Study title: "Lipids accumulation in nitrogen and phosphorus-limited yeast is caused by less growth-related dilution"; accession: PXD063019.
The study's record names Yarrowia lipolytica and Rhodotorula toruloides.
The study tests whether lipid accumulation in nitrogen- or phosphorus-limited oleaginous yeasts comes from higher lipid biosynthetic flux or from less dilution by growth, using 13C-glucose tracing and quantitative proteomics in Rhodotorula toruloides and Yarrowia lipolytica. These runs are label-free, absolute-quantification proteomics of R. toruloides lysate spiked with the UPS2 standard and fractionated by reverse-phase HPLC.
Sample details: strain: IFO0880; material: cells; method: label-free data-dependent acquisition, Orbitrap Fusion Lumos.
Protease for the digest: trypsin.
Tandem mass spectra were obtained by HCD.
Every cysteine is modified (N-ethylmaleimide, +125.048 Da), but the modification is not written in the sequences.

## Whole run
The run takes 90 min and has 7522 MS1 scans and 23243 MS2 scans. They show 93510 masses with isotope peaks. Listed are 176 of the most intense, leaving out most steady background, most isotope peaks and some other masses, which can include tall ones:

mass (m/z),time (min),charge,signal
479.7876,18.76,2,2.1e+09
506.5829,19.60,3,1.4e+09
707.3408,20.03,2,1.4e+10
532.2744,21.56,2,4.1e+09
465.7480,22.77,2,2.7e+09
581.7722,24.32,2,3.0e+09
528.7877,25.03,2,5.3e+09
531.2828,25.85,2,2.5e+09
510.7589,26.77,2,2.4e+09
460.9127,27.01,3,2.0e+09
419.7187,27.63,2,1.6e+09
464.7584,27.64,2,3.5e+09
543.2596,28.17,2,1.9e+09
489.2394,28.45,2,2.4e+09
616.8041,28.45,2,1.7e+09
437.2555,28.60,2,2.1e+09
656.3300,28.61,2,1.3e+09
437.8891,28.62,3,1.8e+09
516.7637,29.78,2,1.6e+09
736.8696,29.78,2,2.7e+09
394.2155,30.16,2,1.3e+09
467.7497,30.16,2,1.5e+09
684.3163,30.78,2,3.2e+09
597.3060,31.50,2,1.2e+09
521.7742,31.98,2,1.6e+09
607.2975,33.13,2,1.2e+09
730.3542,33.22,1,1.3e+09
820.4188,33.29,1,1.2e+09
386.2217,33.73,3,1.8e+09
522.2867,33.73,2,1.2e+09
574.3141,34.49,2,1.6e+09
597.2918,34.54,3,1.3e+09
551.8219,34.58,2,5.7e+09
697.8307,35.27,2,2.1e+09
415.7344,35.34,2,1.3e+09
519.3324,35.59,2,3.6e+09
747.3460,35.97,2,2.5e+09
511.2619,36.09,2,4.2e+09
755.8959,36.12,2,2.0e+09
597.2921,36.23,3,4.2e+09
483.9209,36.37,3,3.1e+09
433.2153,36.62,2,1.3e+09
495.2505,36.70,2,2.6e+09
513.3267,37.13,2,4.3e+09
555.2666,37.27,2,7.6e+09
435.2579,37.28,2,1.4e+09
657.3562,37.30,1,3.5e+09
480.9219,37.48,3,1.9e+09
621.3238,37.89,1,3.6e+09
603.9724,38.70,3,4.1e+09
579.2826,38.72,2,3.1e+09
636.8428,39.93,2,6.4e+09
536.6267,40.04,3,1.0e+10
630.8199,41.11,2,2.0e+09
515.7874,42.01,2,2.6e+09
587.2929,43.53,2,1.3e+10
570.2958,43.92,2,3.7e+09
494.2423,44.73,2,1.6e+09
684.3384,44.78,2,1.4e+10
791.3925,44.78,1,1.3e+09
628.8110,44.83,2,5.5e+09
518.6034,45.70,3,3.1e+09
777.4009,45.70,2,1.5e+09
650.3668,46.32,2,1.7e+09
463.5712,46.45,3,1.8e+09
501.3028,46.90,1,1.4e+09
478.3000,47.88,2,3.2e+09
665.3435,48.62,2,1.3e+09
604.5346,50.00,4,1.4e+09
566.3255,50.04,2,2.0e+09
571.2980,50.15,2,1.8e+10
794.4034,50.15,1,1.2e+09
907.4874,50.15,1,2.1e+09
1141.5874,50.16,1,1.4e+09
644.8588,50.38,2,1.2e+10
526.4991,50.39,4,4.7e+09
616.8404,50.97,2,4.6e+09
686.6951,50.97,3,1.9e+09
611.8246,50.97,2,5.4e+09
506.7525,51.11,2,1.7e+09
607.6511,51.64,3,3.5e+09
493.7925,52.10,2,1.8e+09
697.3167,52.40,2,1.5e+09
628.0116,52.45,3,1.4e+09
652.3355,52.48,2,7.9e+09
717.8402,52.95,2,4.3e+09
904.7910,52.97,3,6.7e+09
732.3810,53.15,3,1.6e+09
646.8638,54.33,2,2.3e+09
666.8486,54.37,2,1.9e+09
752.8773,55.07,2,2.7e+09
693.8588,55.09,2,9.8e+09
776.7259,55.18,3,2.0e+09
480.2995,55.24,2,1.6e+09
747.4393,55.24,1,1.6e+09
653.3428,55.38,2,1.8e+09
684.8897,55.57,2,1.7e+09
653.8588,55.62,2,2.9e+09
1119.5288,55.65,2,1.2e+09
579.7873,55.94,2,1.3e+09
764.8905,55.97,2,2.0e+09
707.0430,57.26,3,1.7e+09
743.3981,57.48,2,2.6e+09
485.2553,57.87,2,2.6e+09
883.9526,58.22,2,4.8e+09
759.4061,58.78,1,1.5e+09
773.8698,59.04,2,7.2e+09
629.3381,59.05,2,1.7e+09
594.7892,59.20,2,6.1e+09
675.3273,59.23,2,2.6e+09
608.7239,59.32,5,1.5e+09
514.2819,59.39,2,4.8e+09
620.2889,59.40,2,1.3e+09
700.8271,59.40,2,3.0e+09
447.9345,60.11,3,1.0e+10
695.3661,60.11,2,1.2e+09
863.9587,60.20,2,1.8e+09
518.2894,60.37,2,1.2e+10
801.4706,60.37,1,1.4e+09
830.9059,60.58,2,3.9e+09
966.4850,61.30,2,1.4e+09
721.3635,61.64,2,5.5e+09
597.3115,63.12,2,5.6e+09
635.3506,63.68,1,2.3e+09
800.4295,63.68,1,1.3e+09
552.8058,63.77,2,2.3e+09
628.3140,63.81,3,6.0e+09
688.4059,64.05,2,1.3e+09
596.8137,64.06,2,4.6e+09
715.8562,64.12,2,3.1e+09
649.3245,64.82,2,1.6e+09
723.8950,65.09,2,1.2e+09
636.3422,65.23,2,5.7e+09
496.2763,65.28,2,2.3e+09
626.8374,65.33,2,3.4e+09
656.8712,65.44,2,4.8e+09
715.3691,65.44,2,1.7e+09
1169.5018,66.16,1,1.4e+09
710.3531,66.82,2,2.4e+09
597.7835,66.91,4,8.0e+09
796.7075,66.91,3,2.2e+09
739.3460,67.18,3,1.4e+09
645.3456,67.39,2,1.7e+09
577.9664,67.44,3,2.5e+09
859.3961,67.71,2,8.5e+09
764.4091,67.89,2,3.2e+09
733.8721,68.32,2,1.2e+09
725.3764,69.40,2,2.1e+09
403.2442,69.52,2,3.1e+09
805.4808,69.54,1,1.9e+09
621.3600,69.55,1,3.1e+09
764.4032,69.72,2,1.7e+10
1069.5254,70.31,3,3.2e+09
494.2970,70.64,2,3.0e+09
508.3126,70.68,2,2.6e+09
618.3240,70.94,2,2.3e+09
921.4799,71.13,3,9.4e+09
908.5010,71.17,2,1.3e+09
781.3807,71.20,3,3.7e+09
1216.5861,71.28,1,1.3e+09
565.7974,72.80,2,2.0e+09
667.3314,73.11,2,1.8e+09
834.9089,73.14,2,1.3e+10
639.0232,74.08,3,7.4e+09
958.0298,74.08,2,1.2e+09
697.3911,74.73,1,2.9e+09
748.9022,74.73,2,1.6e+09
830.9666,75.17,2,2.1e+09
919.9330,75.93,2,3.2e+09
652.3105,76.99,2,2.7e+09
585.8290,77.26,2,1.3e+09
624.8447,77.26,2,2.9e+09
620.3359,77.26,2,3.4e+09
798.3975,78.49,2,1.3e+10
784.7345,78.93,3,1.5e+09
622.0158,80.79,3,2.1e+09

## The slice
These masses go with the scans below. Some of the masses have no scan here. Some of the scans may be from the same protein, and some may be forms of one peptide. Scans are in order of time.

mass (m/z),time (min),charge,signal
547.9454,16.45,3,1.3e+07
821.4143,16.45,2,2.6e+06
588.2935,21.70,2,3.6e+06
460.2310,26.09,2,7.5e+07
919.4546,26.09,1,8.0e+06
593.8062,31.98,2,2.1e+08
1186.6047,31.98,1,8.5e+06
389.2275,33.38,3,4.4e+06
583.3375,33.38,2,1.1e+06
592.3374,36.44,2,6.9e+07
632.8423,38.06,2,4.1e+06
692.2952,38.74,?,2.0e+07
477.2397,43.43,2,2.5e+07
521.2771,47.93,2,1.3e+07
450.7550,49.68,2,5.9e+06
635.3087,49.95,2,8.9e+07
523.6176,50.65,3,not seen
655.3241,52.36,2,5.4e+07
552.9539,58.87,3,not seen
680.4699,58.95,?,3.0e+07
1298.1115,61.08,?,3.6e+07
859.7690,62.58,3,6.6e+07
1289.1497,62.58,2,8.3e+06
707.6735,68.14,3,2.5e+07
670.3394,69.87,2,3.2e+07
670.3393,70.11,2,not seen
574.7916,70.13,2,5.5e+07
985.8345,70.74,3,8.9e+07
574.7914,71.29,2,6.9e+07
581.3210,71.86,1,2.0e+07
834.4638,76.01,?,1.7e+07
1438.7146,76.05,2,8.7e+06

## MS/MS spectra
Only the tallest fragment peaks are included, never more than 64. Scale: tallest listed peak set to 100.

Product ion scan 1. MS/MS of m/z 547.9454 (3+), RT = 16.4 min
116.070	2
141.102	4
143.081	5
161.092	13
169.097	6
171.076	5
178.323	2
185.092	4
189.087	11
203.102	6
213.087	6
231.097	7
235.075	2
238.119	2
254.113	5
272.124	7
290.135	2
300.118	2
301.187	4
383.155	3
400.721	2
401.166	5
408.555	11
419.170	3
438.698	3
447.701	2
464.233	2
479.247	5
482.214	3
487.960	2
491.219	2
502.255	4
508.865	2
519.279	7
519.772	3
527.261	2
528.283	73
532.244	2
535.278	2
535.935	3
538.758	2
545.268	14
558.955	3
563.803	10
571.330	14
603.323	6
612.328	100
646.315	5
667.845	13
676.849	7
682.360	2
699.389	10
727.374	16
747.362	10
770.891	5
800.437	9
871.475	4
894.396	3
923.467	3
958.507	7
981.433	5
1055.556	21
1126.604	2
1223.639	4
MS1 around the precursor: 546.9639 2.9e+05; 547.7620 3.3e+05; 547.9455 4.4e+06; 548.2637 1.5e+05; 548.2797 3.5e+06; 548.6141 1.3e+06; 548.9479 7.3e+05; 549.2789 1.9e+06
Best match: TSTEPAPSATQGGRPGK, 99%
Labelled peaks: 612.328 y13^2, 528.283 y11^2, 1055.556 y11, 727.374 y15^2, 571.330 y6, 161.092 a2, 667.845 y14-H2O^2, 189.087 b2, 699.389 y7, 563.803 y12^2, 800.437 y8, 272.124 b3-H2O, 231.097 int. TE, 676.849 y14^2, 519.279 y11-H2O^2, 958.507 y10, 603.323 y13-H2O^2, 169.097 int. PA, 213.087 int. TE-H2O, 203.102 int. TE-CO, 770.891 y16^2, 171.076 b2-H2O, 401.166 b4-H2O, 141.102 int. PA-CO, 301.187 y3, 871.475 y9, 1223.639 y13, 185.092 int. PS, 519.772 y11-NH3^2, 400.721 y8^2, 682.360 y7-NH3, 290.135 b3, 1126.604 y12

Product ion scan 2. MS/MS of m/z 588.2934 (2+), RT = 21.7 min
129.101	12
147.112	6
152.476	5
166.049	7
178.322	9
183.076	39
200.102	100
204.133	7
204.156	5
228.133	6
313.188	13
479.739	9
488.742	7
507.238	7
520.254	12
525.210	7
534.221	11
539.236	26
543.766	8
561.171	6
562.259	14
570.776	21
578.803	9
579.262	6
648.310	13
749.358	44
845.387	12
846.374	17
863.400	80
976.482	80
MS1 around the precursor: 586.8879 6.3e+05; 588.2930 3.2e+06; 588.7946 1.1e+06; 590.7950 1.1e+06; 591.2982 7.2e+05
Best match: AQINTQH[Oxidation]YGK, 75%
Labelled peaks: 200.102 b2, 863.400 y7, 976.482 y8, 749.358 y6, 183.076 b2-NH3, 846.374 y7-NH3, 648.310 y5, 313.188 b3, 845.387 y7-H2O, 129.101 y1-H2O, 520.254 y4, 479.739 y8-H2O^2, 543.766 y9-H2O^2, 204.133 y2, 488.742 y8^2, 228.133 int. IN, 147.112 y1

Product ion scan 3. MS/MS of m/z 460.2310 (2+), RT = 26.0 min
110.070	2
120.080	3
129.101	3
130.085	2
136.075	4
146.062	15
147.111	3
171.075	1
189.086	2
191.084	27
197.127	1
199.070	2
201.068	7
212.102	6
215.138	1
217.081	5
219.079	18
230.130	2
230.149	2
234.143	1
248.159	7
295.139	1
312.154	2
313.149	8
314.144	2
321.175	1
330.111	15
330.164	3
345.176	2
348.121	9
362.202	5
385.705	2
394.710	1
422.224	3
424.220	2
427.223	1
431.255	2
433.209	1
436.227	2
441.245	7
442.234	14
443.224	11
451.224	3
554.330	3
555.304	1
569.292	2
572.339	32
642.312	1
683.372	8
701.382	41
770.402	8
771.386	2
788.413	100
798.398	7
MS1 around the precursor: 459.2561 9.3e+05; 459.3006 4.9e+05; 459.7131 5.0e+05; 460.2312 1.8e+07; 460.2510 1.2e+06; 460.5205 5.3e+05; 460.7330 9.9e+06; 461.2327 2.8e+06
Best match: MSELPNTK, 99%
Labelled peaks: 788.413 y7, 701.382 y6, 572.339 y5, 191.084 a2, 219.079 b2, 330.111 b3-H2O, 348.121 b3, 770.402 y7-H2O, 313.149 int. PNT, 683.372 y6-H2O, 248.159 y2, 201.068 b2-H2O, 441.245 y4-H2O, 212.102 int. PN, 217.081 int. SE, 362.202 y3, 554.330 y5-H2O, 330.164 int. SEL, 129.101 y1-H2O, 451.224 prec-H2O^2, 147.111 y1, 345.176 y3-NH3, 189.086 int. SE-CO, 385.705 y7-H2O^2, 199.070 int. SE-H2O, 130.085 y1-NH3, 312.154 int. SEL-H2O, 230.130 y4^2, 230.149 y2-H2O, 771.386 y7-NH3, 295.139 int. PNT-H2O, 394.710 y7^2

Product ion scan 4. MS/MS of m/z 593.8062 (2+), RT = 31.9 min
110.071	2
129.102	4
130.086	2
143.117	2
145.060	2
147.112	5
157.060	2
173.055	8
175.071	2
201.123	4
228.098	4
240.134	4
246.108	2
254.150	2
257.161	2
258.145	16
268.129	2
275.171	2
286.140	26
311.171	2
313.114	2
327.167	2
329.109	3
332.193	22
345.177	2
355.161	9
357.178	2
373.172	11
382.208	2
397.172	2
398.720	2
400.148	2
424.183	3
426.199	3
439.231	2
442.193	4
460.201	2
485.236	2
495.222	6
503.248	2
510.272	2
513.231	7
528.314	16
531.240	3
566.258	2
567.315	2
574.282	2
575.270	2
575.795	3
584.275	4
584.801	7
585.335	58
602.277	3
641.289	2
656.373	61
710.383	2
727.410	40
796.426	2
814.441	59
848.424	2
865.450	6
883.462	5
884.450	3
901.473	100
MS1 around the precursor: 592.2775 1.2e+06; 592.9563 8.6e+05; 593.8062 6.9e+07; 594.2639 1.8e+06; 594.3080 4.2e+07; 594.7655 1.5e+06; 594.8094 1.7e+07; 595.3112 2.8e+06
Best match: DGLSSAAGPVGQK, 99%
Labelled peaks: 901.473 y10, 656.373 y7, 814.441 y9, 585.335 y6, 727.410 y8, 286.140 b3, 332.193 y3, 528.314 y5, 258.145 a3, 373.172 b4, 355.161 b4-H2O, 173.055 b2, 584.801 prec-H2O^2, 513.231 b6-H2O, 147.112 y1, 883.462 y10-H2O, 201.123 int. LS, 442.193 b5-H2O, 228.098 int. SSA-H2O, 129.102 y1-H2O, 884.450 y10-NH3, 531.240 b6, 602.277 b7, 268.129 b3-H2O, 275.171 y2, 382.208 int. PVGQ, 145.060 a2, 503.248 a6, 398.720 y9-H2O^2, 796.426 y9-H2O, 257.161 y2-H2O, 345.177 a4, 130.086 y1-NH3, 175.071 int. SS, 460.201 b5, 311.171 int. GPVG, 246.108 int. SSA, 157.060 int. SS-H2O, 254.150 int. GPV, 641.289 b8-H2O, 574.282 a7, 710.383 y8-NH3

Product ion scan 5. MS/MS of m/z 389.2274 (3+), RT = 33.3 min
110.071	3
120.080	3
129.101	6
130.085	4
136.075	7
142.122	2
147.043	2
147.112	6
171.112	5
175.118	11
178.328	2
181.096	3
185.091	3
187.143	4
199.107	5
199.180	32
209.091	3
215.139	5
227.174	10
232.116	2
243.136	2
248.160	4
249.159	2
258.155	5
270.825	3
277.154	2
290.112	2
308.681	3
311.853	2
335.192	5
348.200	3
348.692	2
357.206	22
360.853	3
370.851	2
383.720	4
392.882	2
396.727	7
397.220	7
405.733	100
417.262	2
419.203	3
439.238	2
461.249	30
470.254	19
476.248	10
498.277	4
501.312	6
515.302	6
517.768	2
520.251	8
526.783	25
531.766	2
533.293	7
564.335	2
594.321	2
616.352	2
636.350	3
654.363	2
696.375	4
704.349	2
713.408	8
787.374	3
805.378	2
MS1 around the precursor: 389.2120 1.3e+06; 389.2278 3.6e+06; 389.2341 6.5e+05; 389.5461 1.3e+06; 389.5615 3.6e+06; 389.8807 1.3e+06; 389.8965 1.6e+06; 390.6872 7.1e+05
Best match: LLEPPTPSRR, 99%
Labelled peaks: 405.733 y7^2, 199.180 a2, 461.249 y8-H2O^2, 357.206 y6^2, 470.254 y8^2, 175.118 y1, 227.174 b2, 713.408 y6, 397.220 y7-NH3^2, 396.727 y7-H2O^2, 515.302 y4, 215.139 int. LE-CO, 199.107 int. PT, 258.155 y4^2, 171.112 int. PT-CO, 498.277 y4-NH3, 696.375 y6-NH3, 348.200 y6-H2O^2, 636.350 int. PPTPSR, 270.825 y7^3, 308.681 y5^2, 181.096 int. PT-H2O, 185.091 int. PS, 616.352 y5, 243.136 int. LE, 348.692 y6-NH3^2

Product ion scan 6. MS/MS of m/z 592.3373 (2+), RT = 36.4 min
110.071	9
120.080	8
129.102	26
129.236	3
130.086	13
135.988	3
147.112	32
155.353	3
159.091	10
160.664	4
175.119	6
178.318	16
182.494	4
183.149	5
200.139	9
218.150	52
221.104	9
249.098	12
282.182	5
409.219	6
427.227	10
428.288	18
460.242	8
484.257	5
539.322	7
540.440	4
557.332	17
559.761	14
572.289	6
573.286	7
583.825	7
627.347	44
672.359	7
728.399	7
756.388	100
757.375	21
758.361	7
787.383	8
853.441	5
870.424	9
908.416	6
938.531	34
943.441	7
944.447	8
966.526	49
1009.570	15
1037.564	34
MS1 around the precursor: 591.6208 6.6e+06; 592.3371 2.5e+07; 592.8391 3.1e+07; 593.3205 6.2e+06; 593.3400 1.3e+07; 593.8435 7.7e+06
Best match: RLLEDEPIAK, 99%
Labelled peaks: 756.388 b6, 218.150 y2, 966.526 b8, 627.347 b5, 1037.564 b9, 938.531 a8, 147.112 y1, 129.102 y1-H2O, 428.288 y4, 557.332 y5, 1009.570 y9-H2O, 130.086 y1-NH3, 427.227 b7^2, 200.139 y2-H2O, 583.825 prec-NH3^2, 672.359 y6, 728.399 a6, 539.322 y5-H2O, 282.182 int. PIA, 853.441 b7

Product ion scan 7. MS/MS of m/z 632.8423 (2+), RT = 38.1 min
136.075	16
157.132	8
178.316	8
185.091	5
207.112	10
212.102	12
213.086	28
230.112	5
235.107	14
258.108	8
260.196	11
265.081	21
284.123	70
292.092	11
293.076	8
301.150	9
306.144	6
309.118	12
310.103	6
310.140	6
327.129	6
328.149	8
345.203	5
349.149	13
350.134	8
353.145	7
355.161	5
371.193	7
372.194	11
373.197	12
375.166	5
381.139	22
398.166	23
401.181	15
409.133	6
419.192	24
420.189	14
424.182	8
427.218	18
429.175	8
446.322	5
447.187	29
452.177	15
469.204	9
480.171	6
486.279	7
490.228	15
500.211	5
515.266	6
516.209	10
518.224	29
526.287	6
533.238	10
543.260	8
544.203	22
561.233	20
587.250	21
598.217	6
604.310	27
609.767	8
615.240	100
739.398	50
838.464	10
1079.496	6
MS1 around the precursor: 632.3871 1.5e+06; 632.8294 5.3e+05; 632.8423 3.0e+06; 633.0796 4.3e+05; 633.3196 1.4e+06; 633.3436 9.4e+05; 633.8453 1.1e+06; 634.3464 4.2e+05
Best match: PTEVVPPTPEAK, 45%
Labelled peaks: 739.398 y7, 427.218 b4, 838.464 y8, 328.149 b3, 526.287 b5, 310.140 b3-H2O

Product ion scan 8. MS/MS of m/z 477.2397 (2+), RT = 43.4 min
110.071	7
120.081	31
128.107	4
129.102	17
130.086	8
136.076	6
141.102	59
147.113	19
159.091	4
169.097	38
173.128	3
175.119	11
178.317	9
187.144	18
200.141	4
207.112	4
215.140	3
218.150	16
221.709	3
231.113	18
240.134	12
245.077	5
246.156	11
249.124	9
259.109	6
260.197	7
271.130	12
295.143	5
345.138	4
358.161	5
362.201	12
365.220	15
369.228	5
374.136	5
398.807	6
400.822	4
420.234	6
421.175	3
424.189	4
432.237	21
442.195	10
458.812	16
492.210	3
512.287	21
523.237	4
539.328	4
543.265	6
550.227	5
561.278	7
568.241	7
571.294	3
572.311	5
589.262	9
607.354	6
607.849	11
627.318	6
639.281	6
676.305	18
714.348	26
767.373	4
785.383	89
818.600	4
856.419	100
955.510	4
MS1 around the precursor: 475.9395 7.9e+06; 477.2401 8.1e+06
Best match: PAASDFFAK, 99%
Labelled peaks: 856.419 y8, 785.383 y7, 141.102 a2, 169.097 b2, 120.081 imm. F, 714.348 y6, 512.287 y4, 147.113 y1, 129.102 y1-H2O, 218.150 y2, 365.220 y3, 240.134 b3, 442.195 b5, 589.262 b6, 130.086 y1-NH3, 627.318 y5, 295.143 int. FF, 200.141 y2-H2O, 767.373 y7-H2O, 345.138 int. AASD, 421.175 int. ASDF

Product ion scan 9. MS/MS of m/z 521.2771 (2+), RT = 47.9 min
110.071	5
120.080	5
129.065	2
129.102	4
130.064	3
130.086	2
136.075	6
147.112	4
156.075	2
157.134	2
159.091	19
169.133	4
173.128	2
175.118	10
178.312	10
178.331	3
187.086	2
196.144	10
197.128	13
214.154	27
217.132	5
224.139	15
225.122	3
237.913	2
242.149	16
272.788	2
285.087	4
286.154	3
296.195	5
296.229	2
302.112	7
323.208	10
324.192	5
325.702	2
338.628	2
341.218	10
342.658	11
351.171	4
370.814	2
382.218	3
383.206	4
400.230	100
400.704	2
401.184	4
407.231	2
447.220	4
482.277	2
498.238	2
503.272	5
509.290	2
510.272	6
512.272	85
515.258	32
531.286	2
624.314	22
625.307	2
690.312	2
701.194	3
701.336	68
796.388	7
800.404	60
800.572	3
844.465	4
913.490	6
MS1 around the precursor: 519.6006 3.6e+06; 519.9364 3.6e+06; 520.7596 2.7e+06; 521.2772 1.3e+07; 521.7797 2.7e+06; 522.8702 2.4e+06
Best match: QLVWDPQR, 99%
Labelled peaks: 400.230 y3, 512.272 prec-H2O^2, 701.336 y5, 800.404 y6, 515.258 y4, 214.154 a2, 624.314 b5-H2O, 159.091 imm. W, 242.149 b2, 224.139 b2-H2O, 342.658 y5-NH3^2, 341.218 b3, 175.118 y1, 323.208 b3-H2O, 302.112 int. WD, 510.272 b4-NH3, 913.490 y7, 324.192 b3-NH3, 351.171 y5^2, 401.184 int. VWD, 383.206 y3-NH3, 286.154 y2-NH3, 225.122 b2-NH3, 382.218 y3-H2O, 400.704 y6^2, 509.290 b4-H2O, 498.238 int. VWDP

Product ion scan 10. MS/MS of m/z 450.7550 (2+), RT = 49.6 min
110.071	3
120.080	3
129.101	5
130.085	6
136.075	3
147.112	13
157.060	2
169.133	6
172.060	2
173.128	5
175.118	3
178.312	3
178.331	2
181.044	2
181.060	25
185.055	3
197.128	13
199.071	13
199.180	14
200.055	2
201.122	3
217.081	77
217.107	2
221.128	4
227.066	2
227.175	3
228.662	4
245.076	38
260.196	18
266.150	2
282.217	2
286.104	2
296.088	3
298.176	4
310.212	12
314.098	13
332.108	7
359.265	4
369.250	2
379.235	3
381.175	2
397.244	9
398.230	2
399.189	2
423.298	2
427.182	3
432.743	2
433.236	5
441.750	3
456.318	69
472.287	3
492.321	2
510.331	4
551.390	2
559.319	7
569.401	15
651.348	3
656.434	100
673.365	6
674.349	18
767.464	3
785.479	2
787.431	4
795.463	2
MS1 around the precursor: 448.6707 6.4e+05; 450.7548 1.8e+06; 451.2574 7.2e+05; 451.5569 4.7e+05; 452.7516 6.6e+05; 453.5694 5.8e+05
Best match: DESLPVIK, 99%
Labelled peaks: 656.434 y6, 217.081 a2, 456.318 y4, 245.076 b2, 260.196 y2, 569.401 y5, 197.128 int. PV, 147.112 y1, 314.098 b3-H2O, 310.212 int. LPV, 397.244 int. SLPV, 332.108 b3, 169.133 int. PV-CO, 130.085 y1-NH3, 129.101 y1-H2O, 173.128 int. SL-CO, 228.662 y4^2, 298.176 int. SLP, 359.265 y3, 767.464 y7-H2O, 427.182 b4-H2O, 441.750 prec-H2O^2, 201.122 int. SL, 785.479 y7, 227.066 b2-H2O, 423.298 int. LPVI

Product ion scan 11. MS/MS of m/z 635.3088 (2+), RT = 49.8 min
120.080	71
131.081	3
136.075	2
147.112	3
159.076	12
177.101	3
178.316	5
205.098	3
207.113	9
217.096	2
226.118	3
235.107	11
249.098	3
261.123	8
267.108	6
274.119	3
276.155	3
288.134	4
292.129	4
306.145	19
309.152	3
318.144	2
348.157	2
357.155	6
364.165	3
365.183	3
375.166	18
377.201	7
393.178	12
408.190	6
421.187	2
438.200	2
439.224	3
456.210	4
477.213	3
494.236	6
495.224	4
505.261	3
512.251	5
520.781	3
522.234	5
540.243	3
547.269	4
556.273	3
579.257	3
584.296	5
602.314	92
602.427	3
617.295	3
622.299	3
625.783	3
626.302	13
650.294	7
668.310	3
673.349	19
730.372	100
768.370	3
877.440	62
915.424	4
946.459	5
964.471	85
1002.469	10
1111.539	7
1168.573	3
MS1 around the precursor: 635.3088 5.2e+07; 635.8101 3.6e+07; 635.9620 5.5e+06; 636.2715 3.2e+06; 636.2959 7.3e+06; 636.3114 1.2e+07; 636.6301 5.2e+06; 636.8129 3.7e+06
Best match: TGFSFGAPGATEK, 99%
Labelled peaks: 730.372 y8, 602.314 y6, 964.471 y10, 120.080 imm. F, 877.440 y9, 306.145 b3, 673.349 y7, 375.166 b4-H2O, 626.302 prec-H2O^2, 393.178 b4, 159.076 b2, 235.107 int. FS, 207.113 int. FS-CO, 1111.539 y11, 650.294 b7-H2O, 377.201 y3, 522.234 b5-H2O, 512.251 a5, 946.459 y10-H2O, 456.210 int. PGATE, 547.269 y11-H2O^2, 288.134 b3-H2O, 292.129 int. GFS, 579.257 b6-H2O, 131.081 a2, 147.112 y1, 505.261 y5, 276.155 y2, 365.183 a4, 540.243 b5, 226.118 int. GAP, 205.098 int. GF, 439.224 y9^2, 177.101 int. GF-CO, 274.119 int. GFS-H2O, 556.273 y11^2, 217.096 int. FS-H2O

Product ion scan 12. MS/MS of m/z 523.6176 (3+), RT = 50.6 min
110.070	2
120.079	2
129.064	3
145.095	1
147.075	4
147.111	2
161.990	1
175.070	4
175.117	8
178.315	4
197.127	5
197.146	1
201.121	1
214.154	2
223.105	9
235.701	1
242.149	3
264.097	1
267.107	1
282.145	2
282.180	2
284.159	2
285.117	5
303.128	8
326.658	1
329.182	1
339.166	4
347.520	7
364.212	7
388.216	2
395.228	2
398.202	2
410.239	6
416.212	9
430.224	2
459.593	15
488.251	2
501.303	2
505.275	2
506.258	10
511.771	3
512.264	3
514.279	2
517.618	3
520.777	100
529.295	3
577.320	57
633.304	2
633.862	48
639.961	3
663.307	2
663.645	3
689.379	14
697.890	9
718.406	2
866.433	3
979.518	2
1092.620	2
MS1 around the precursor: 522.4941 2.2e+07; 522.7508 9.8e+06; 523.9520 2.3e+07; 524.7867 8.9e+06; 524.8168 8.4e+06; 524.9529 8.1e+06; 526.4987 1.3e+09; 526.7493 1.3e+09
Best match: SSQLLPTDAIRPDR, 90%
Labelled peaks: 520.777 y9^2, 577.320 y10^2, 633.862 y11^2, 689.379 y12-NH3^2, 697.890 y12^2, 416.212 b4, 175.117 y1, 303.128 b3, 364.212 y6^2, 285.117 b3-H2O, 175.070 b2, 147.075 a2, 511.771 y9-H2O^2, 529.295 b5, 242.149 int. QL, 517.618 prec-H2O^3, 512.264 b5-NH3, 501.303 a5, 388.216 a4, 398.202 b4-H2O, 214.154 int. QL-CO, 329.182 int. SQL

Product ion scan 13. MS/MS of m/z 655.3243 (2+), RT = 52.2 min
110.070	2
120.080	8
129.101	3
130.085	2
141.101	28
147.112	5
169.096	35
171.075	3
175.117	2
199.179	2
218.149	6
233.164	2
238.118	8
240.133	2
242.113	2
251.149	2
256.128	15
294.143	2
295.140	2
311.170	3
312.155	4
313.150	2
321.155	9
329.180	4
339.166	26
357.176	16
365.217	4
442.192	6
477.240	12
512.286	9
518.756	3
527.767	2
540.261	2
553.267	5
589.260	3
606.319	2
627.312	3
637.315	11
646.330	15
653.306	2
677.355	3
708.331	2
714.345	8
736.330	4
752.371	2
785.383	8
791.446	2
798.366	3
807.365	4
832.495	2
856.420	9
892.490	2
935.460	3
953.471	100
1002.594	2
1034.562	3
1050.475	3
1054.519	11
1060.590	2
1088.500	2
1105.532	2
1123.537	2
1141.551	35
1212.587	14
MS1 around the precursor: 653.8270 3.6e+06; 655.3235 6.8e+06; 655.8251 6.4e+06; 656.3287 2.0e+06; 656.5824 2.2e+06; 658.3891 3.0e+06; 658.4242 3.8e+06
Compared with scan 8, this peptide measures about 356.17 Da heavier. Recurring here: scan 8's y1, y2, y3, y4, y5, y6, y7 and y8. Shifted by that mass: that scan's b5 to 798.366 (b9 here).
Best match: PASTPAASDFFAK, 99%
Labelled peaks: 953.471 y9, 169.096 b2, 1141.551 y11, 141.101 a2, 339.166 b4-H2O, 357.176 b4, 256.128 b3, 1212.587 y12, 477.240 y9^2, 1054.519 y10, 856.420 y8, 512.286 y4, 785.383 y7, 238.118 b3-H2O, 714.345 y6, 120.080 imm. F, 218.149 y2, 442.192 int. PAASD, 147.112 y1, 329.180 a4, 365.217 y3, 129.101 y1-H2O, 518.756 y10-H2O^2, 589.260 int. PAASDF, 627.312 y5, 798.366 b9, 935.460 y9-H2O, 130.085 y1-NH3, 240.133 int. PAA, 527.767 y10^2, 1123.537 y11-H2O

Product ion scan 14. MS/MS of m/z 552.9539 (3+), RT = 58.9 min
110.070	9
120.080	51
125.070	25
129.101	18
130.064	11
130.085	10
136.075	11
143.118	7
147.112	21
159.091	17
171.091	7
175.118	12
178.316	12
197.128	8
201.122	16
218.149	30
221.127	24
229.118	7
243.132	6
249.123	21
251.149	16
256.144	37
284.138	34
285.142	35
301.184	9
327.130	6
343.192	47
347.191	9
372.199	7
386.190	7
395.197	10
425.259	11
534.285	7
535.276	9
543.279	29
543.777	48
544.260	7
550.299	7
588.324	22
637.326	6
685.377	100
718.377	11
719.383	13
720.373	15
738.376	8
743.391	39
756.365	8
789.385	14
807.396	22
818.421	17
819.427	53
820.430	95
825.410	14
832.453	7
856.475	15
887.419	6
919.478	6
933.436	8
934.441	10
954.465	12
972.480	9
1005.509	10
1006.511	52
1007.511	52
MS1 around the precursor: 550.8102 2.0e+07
Best match: LHLDASTSFPYLHR, 99%
Labelled peaks: 685.377 y5, 120.080 imm. F, 343.192 y5^2, 807.396 b8-H2O, 588.324 y4, 251.149 b2, 720.373 b7-H2O, 825.410 b8, 175.118 y1, 954.465 b9-H2O, 425.259 y3, 136.075 imm. Y, 110.070 imm. H, 972.480 b9, 535.276 b10^2, 738.376 b7, 550.299 b5, 832.453 y6, 919.478 y7, 637.326 b6

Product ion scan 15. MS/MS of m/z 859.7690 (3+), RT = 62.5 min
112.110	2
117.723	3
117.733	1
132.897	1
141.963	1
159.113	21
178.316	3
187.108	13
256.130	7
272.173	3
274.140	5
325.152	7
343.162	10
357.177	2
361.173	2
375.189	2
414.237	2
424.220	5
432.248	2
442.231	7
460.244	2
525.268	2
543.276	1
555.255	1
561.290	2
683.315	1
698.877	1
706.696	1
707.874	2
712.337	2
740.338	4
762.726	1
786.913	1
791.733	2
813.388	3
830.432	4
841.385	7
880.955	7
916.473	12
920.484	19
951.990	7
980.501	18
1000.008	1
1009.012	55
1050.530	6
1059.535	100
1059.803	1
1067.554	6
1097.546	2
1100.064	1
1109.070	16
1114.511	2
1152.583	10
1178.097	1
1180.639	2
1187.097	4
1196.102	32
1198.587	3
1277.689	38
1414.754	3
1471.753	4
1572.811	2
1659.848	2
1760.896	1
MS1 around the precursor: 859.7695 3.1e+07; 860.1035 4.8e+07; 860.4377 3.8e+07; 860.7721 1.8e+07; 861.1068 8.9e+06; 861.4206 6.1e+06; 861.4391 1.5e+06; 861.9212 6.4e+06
Best match: SVSSVTGGAATSTGHPLFPYSSTLPR, 99%
Labelled peaks: 1059.535 y21^2, 1009.012 y20^2, 1277.689 y11, 1196.102 y24^2, 159.113 a2, 920.484 y8, 980.501 y19^2, 1109.070 y22^2, 187.108 b2, 916.473 y17^2, 1152.583 y23^2, 343.162 b4-H2O, 880.955 y16^2, 951.990 y18^2, 256.130 b3-H2O, 442.231 b5-H2O, 1050.530 y9-NH3, 1067.554 y9, 274.140 b3, 1187.097 y24-H2O^2, 830.432 y15^2, 1414.754 y12, 272.173 y2, 361.173 b4, 1180.639 y10, 375.189 int. SSVT, 432.248 a5, 1572.811 y14, 707.874 y12^2, 1659.848 y15, 460.244 b5, 561.290 b6, 698.877 y12-H2O^2, 543.276 b6-H2O, 1000.008 y20-H2O^2, 1100.064 y22-H2O^2, 1760.896 y16, 786.913 y14^2

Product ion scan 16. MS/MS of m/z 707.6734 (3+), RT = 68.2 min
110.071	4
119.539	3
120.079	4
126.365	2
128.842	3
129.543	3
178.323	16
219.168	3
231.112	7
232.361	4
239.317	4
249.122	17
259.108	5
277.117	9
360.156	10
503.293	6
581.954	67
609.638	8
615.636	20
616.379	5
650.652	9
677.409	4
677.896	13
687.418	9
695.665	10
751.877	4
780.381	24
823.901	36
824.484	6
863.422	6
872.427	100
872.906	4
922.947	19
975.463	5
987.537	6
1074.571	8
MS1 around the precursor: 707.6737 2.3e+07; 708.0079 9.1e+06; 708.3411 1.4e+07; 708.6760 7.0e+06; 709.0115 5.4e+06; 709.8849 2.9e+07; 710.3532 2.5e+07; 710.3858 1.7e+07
Best match: EFTPSGSCLSYHALSIGAR, 99%
Labelled peaks: 872.427 y16^2, 581.954 y16^3, 823.901 y15^2, 780.381 y14^2, 615.636 y17^3, 922.947 y17^2, 249.122 a2, 360.156 b3-H2O, 277.117 b2, 687.418 y7, 1074.571 y10, 503.293 y5, 824.484 y8, 987.537 y9, 863.422 y16-H2O^2, 259.108 b2-H2O, 616.379 y6, 751.877 y13^2, 120.079 imm. F, 110.071 imm. H

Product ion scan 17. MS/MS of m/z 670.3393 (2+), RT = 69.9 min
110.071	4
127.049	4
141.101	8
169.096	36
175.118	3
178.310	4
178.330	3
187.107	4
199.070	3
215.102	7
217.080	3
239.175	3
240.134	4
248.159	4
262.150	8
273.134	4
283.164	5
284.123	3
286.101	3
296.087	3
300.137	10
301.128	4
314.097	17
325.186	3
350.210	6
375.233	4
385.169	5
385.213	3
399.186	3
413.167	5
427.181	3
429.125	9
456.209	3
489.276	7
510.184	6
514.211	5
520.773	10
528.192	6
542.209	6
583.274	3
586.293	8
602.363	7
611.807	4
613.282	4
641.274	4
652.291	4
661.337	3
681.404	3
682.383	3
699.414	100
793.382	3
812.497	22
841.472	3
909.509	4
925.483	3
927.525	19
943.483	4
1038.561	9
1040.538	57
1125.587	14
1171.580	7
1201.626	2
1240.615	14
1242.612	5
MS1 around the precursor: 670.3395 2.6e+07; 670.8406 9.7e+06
Best match: PAMPSFSFGAVTK, 75%
Labelled peaks: 1040.538 y10, 169.096 b2, 300.137 b3, 520.773 y10^2, 141.101 a2, 586.293 y11^2, 1171.580 y11, 1242.612 y12, 943.483 y9, 613.282 b6-H2O, 248.159 y2, 661.337 prec-H2O^2, 925.483 y9-H2O

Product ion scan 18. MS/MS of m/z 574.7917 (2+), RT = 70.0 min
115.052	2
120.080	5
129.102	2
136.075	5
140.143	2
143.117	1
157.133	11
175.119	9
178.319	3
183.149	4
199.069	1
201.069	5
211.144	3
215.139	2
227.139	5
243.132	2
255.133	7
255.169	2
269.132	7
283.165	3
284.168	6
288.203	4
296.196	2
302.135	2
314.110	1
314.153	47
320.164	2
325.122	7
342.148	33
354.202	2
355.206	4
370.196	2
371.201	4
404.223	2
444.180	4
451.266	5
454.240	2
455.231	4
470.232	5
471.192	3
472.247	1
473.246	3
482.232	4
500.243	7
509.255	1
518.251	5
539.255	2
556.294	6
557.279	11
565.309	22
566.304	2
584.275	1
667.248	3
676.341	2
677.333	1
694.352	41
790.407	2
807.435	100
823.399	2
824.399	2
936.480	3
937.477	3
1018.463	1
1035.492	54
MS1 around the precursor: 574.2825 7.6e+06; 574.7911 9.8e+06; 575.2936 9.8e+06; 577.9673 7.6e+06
Best match: LCLENYLR, 99%
Labelled peaks: 807.435 y6, 1035.492 y7, 314.153 a2, 694.352 y5, 342.148 b2, 565.309 y4, 175.119 y1, 451.266 y3, 518.251 y7^2, 136.075 imm. Y, 455.231 b3, 288.203 y2, 471.192 int. CLE, 676.341 y5-H2O, 215.139 int. LE-CO, 790.407 y6-NH3, 404.223 y6^2, 243.132 int. LE, 1018.463 y7-NH3, 584.275 b4

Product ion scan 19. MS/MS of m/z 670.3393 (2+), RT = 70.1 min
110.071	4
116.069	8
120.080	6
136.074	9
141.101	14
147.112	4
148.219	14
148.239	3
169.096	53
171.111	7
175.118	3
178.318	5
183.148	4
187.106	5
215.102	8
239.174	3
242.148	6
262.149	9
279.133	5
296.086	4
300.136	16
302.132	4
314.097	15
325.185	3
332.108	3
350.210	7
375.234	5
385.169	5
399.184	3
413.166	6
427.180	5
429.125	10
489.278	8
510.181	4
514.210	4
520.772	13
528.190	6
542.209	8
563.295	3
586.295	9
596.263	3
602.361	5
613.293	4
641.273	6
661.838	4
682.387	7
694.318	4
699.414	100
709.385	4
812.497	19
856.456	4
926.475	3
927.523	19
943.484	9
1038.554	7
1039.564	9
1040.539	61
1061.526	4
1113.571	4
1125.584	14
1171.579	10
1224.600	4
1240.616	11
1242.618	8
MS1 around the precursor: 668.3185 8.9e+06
Best match: PAMPSFSFGAVTK, 99%
Labelled peaks: 1040.539 y10, 169.096 b2, 300.136 b3, 141.101 a2, 520.772 y10^2, 1171.579 y11, 943.484 y9, 586.295 y11^2, 1242.618 y12, 120.080 imm. F, 709.385 y7, 1224.600 y12-H2O, 147.112 y1, 856.456 y8, 613.293 y12-NH3^2

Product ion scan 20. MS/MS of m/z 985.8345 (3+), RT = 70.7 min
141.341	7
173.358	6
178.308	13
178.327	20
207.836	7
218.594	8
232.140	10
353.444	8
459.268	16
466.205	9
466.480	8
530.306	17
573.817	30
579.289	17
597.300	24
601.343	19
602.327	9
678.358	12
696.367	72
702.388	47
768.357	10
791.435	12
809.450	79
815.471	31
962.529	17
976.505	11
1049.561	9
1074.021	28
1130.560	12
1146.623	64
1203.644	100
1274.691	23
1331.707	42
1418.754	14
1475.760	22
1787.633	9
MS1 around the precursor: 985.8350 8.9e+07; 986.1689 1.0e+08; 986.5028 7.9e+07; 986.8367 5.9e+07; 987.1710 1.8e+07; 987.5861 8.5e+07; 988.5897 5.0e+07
Best match: SAHSTLVLPNSASTNGSGAGPSFLTAANLGR, 99%
Labelled peaks: 1203.644 y12, 809.450 b8, 696.367 b7, 1146.623 y11, 702.388 y7, 1331.707 y14, 815.471 y8, 573.817 y11^2, 1074.021 y23^2, 597.300 b6, 1274.691 y13, 1475.760 y16, 601.343 y6, 530.306 y5, 962.529 y9, 579.289 b6-H2O, 459.268 y4, 1418.754 y15, 791.435 b8-H2O, 1130.560 y24^2, 678.358 b7-H2O, 232.140 y2, 602.327 y12^2, 1049.561 y10, 466.205 b5-H2O

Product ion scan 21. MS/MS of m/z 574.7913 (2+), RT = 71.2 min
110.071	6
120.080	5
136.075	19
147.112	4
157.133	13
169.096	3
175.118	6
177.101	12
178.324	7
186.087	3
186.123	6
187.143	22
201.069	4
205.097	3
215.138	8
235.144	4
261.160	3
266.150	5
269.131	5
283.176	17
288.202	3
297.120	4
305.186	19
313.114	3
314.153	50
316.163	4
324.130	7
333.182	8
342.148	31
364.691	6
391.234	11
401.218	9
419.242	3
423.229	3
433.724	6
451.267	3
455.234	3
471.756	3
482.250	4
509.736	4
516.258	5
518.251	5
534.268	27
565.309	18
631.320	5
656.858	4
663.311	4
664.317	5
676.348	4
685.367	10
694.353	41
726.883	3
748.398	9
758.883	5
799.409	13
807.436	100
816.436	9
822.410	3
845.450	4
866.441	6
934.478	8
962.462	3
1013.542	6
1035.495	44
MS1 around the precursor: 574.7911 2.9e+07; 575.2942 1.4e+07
Same precursor as scan 18. The peaks in common include that scan's y1, y2, y3, y4, y5, y6, y7 and y7^2.
Best match: LCLENYLR, 99%
Labelled peaks: 807.436 y6, 314.153 a2, 1035.495 y7, 694.353 y5, 342.148 b2, 136.075 imm. Y, 565.309 y4, 175.118 y1, 518.251 y7^2, 509.736 y7-NH3^2, 676.348 y5-H2O, 451.267 y3, 288.202 y2, 455.234 b3

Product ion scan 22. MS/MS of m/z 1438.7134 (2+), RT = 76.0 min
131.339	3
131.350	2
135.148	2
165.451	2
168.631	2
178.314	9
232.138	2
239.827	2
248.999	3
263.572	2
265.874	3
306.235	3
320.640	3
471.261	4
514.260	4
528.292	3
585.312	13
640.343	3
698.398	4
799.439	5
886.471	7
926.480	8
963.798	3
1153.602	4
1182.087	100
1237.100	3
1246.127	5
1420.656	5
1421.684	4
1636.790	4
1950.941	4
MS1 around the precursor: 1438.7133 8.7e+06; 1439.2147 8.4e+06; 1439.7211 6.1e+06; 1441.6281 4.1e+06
Best match: VASQQPPFAGGISSSSSMSALSTLGGPAAGR, 90%
Labelled peaks: 1182.087 y26^2, 585.312 y7, 926.480 b9, 886.471 y10, 1246.127 y27^2, 799.439 y9, 514.260 b5, 1153.602 b12, 471.261 y5, 1950.941 y22, 698.398 y8, 1636.790 y18, 1237.100 y27-H2O^2, 528.292 y6, 232.138 y2

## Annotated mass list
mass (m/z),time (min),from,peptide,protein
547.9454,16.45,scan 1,TSTEPAPSATQGGRPGK,Uncharacterized protein (A0A0K3CDJ5)
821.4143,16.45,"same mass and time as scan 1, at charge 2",TSTEPAPSATQGGRPGK,Uncharacterized protein (A0A0K3CDJ5)
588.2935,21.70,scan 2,AQINTQH[Oxidation]YGK (uncertain),"BY PROTMAP: gi|472586140|gb|EMS23668.1| 20S proteasome subunit alpha 6 [Rhodosporidium toruloides NP11] gi|647397774|emb|CDR41021.1| RHTO0S05e10924g1_1 [Rhodosporidium toruloides] (A0A0K3CNP1), if the peptide is right"
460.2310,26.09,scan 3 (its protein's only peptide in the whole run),MSELPNTK,sphinganine-1-phosphate aldolase (A0A2T0AES9) (rests on one peptide)
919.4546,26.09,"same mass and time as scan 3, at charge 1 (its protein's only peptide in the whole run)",MSELPNTK,sphinganine-1-phosphate aldolase (A0A2T0AES9) (rests on one peptide)
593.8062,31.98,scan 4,DGLSSAAGPVGQK,Uncharacterized protein (A0A0K3CDJ5)
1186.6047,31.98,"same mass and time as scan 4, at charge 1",DGLSSAAGPVGQK,Uncharacterized protein (A0A0K3CDJ5)
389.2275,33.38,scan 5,LLEPPTPSRR,Uncharacterized protein (A0A0K3CDJ5)
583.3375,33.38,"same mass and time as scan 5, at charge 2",LLEPPTPSRR,Uncharacterized protein (A0A0K3CDJ5)
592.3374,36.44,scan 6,RLLEDEPIAK,Helicase SWR1 (A0A2T0A5L7)
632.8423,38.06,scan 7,PTEVVPPTPEAK (only a guess),"Uncharacterized protein (A0A0K3CDJ5), if the peptide is right"
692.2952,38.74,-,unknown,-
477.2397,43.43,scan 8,PAASDFFAK,Uncharacterized protein (A0A0K3CDJ5)
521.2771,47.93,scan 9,QLVWDPQR,Uncharacterized protein (A0A0K3CDJ5)
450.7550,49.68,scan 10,DESLPVIK,Uncharacterized protein (A0A0K3CDJ5)
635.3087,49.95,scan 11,TGFSFGAPGATEK,Uncharacterized protein (A0A0K3CDJ5)
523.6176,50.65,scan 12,SSQLLPTDAIRPDR,Helicase SWR1 (A0A2T0A5L7)
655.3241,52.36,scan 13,PASTPAASDFFAK,Uncharacterized protein (A0A0K3CDJ5)
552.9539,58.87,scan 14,LHLDASTSFPYLHR,Helicase SWR1 (A0A2T0A5L7)
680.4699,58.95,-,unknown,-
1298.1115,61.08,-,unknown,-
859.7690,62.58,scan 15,SVSSVTGGAATSTGHPLFPYSSTLPR,Uncharacterized protein (A0A0K3CDJ5)
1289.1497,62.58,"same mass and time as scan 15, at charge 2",SVSSVTGGAATSTGHPLFPYSSTLPR,Uncharacterized protein (A0A0K3CDJ5)
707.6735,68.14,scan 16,EFTPSGSCLSYHALSIGAR,BY PROTMAP: gi|472586140|gb|EMS23668.1| 20S proteasome subunit alpha 6 [Rhodosporidium toruloides NP11] gi|647397774|emb|CDR41021.1| RHTO0S05e10924g1_1 [Rhodosporidium toruloides] (A0A0K3CNP1)
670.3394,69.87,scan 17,PAMPSFSFGAVTK (uncertain),"Uncharacterized protein (A0A0K3CDJ5), if the peptide is right"
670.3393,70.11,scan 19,PAMPSFSFGAVTK,Uncharacterized protein (A0A0K3CDJ5)
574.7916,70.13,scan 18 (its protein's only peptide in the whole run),LCLENYLR,BY PROTMAP: gi|472587002|gb|EMS24501.1| TPR domain containing protein [Rhodosporidium toruloides NP11] gi|647394813|emb|CDR36047.1| RHTO0S01e13014g1_1 [Rhodosporidium toruloides] (A0A0K3C8W1) (rests on one peptide)
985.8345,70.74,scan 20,SAHSTLVLPNSASTNGSGAGPSFLTAANLGR,Uncharacterized protein (A0A0K3CDJ5)
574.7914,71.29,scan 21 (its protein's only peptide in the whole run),LCLENYLR,BY PROTMAP: gi|472587002|gb|EMS24501.1| TPR domain containing protein [Rhodosporidium toruloides NP11] gi|647394813|emb|CDR36047.1| RHTO0S01e13014g1_1 [Rhodosporidium toruloides] (A0A0K3C8W1) (rests on one peptide)
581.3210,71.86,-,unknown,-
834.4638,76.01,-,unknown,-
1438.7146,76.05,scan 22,VASQQPPFAGGISSSSSMSALSTLGGPAAGR,Uncharacterized protein (A0A0K3CDJ5)

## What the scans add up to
- Scans 1, 4, 5, 8, 9, 10, 11, 13, 15, 19, 20 and 22: 12 peptides of Uncharacterized protein (FGENESH: predicted gene_5.73, A0A0K3CDJ5). These scans cover residues 161-222, 311-336, 350-362, 418-425, 511-527, 623-632, 885-897, 953-965, 967-974 and 1020-1032 of its 1440 residues. Scans 7 and 17 may belong here too.
- Scans 6, 12 and 14: 3 peptides of Helicase SWR1 (AAT19DRAFT_16067, A0A2T0A5L7). These scans cover residues 1257-1266, 1292-1305 and 1374-1387 of its 1761 residues.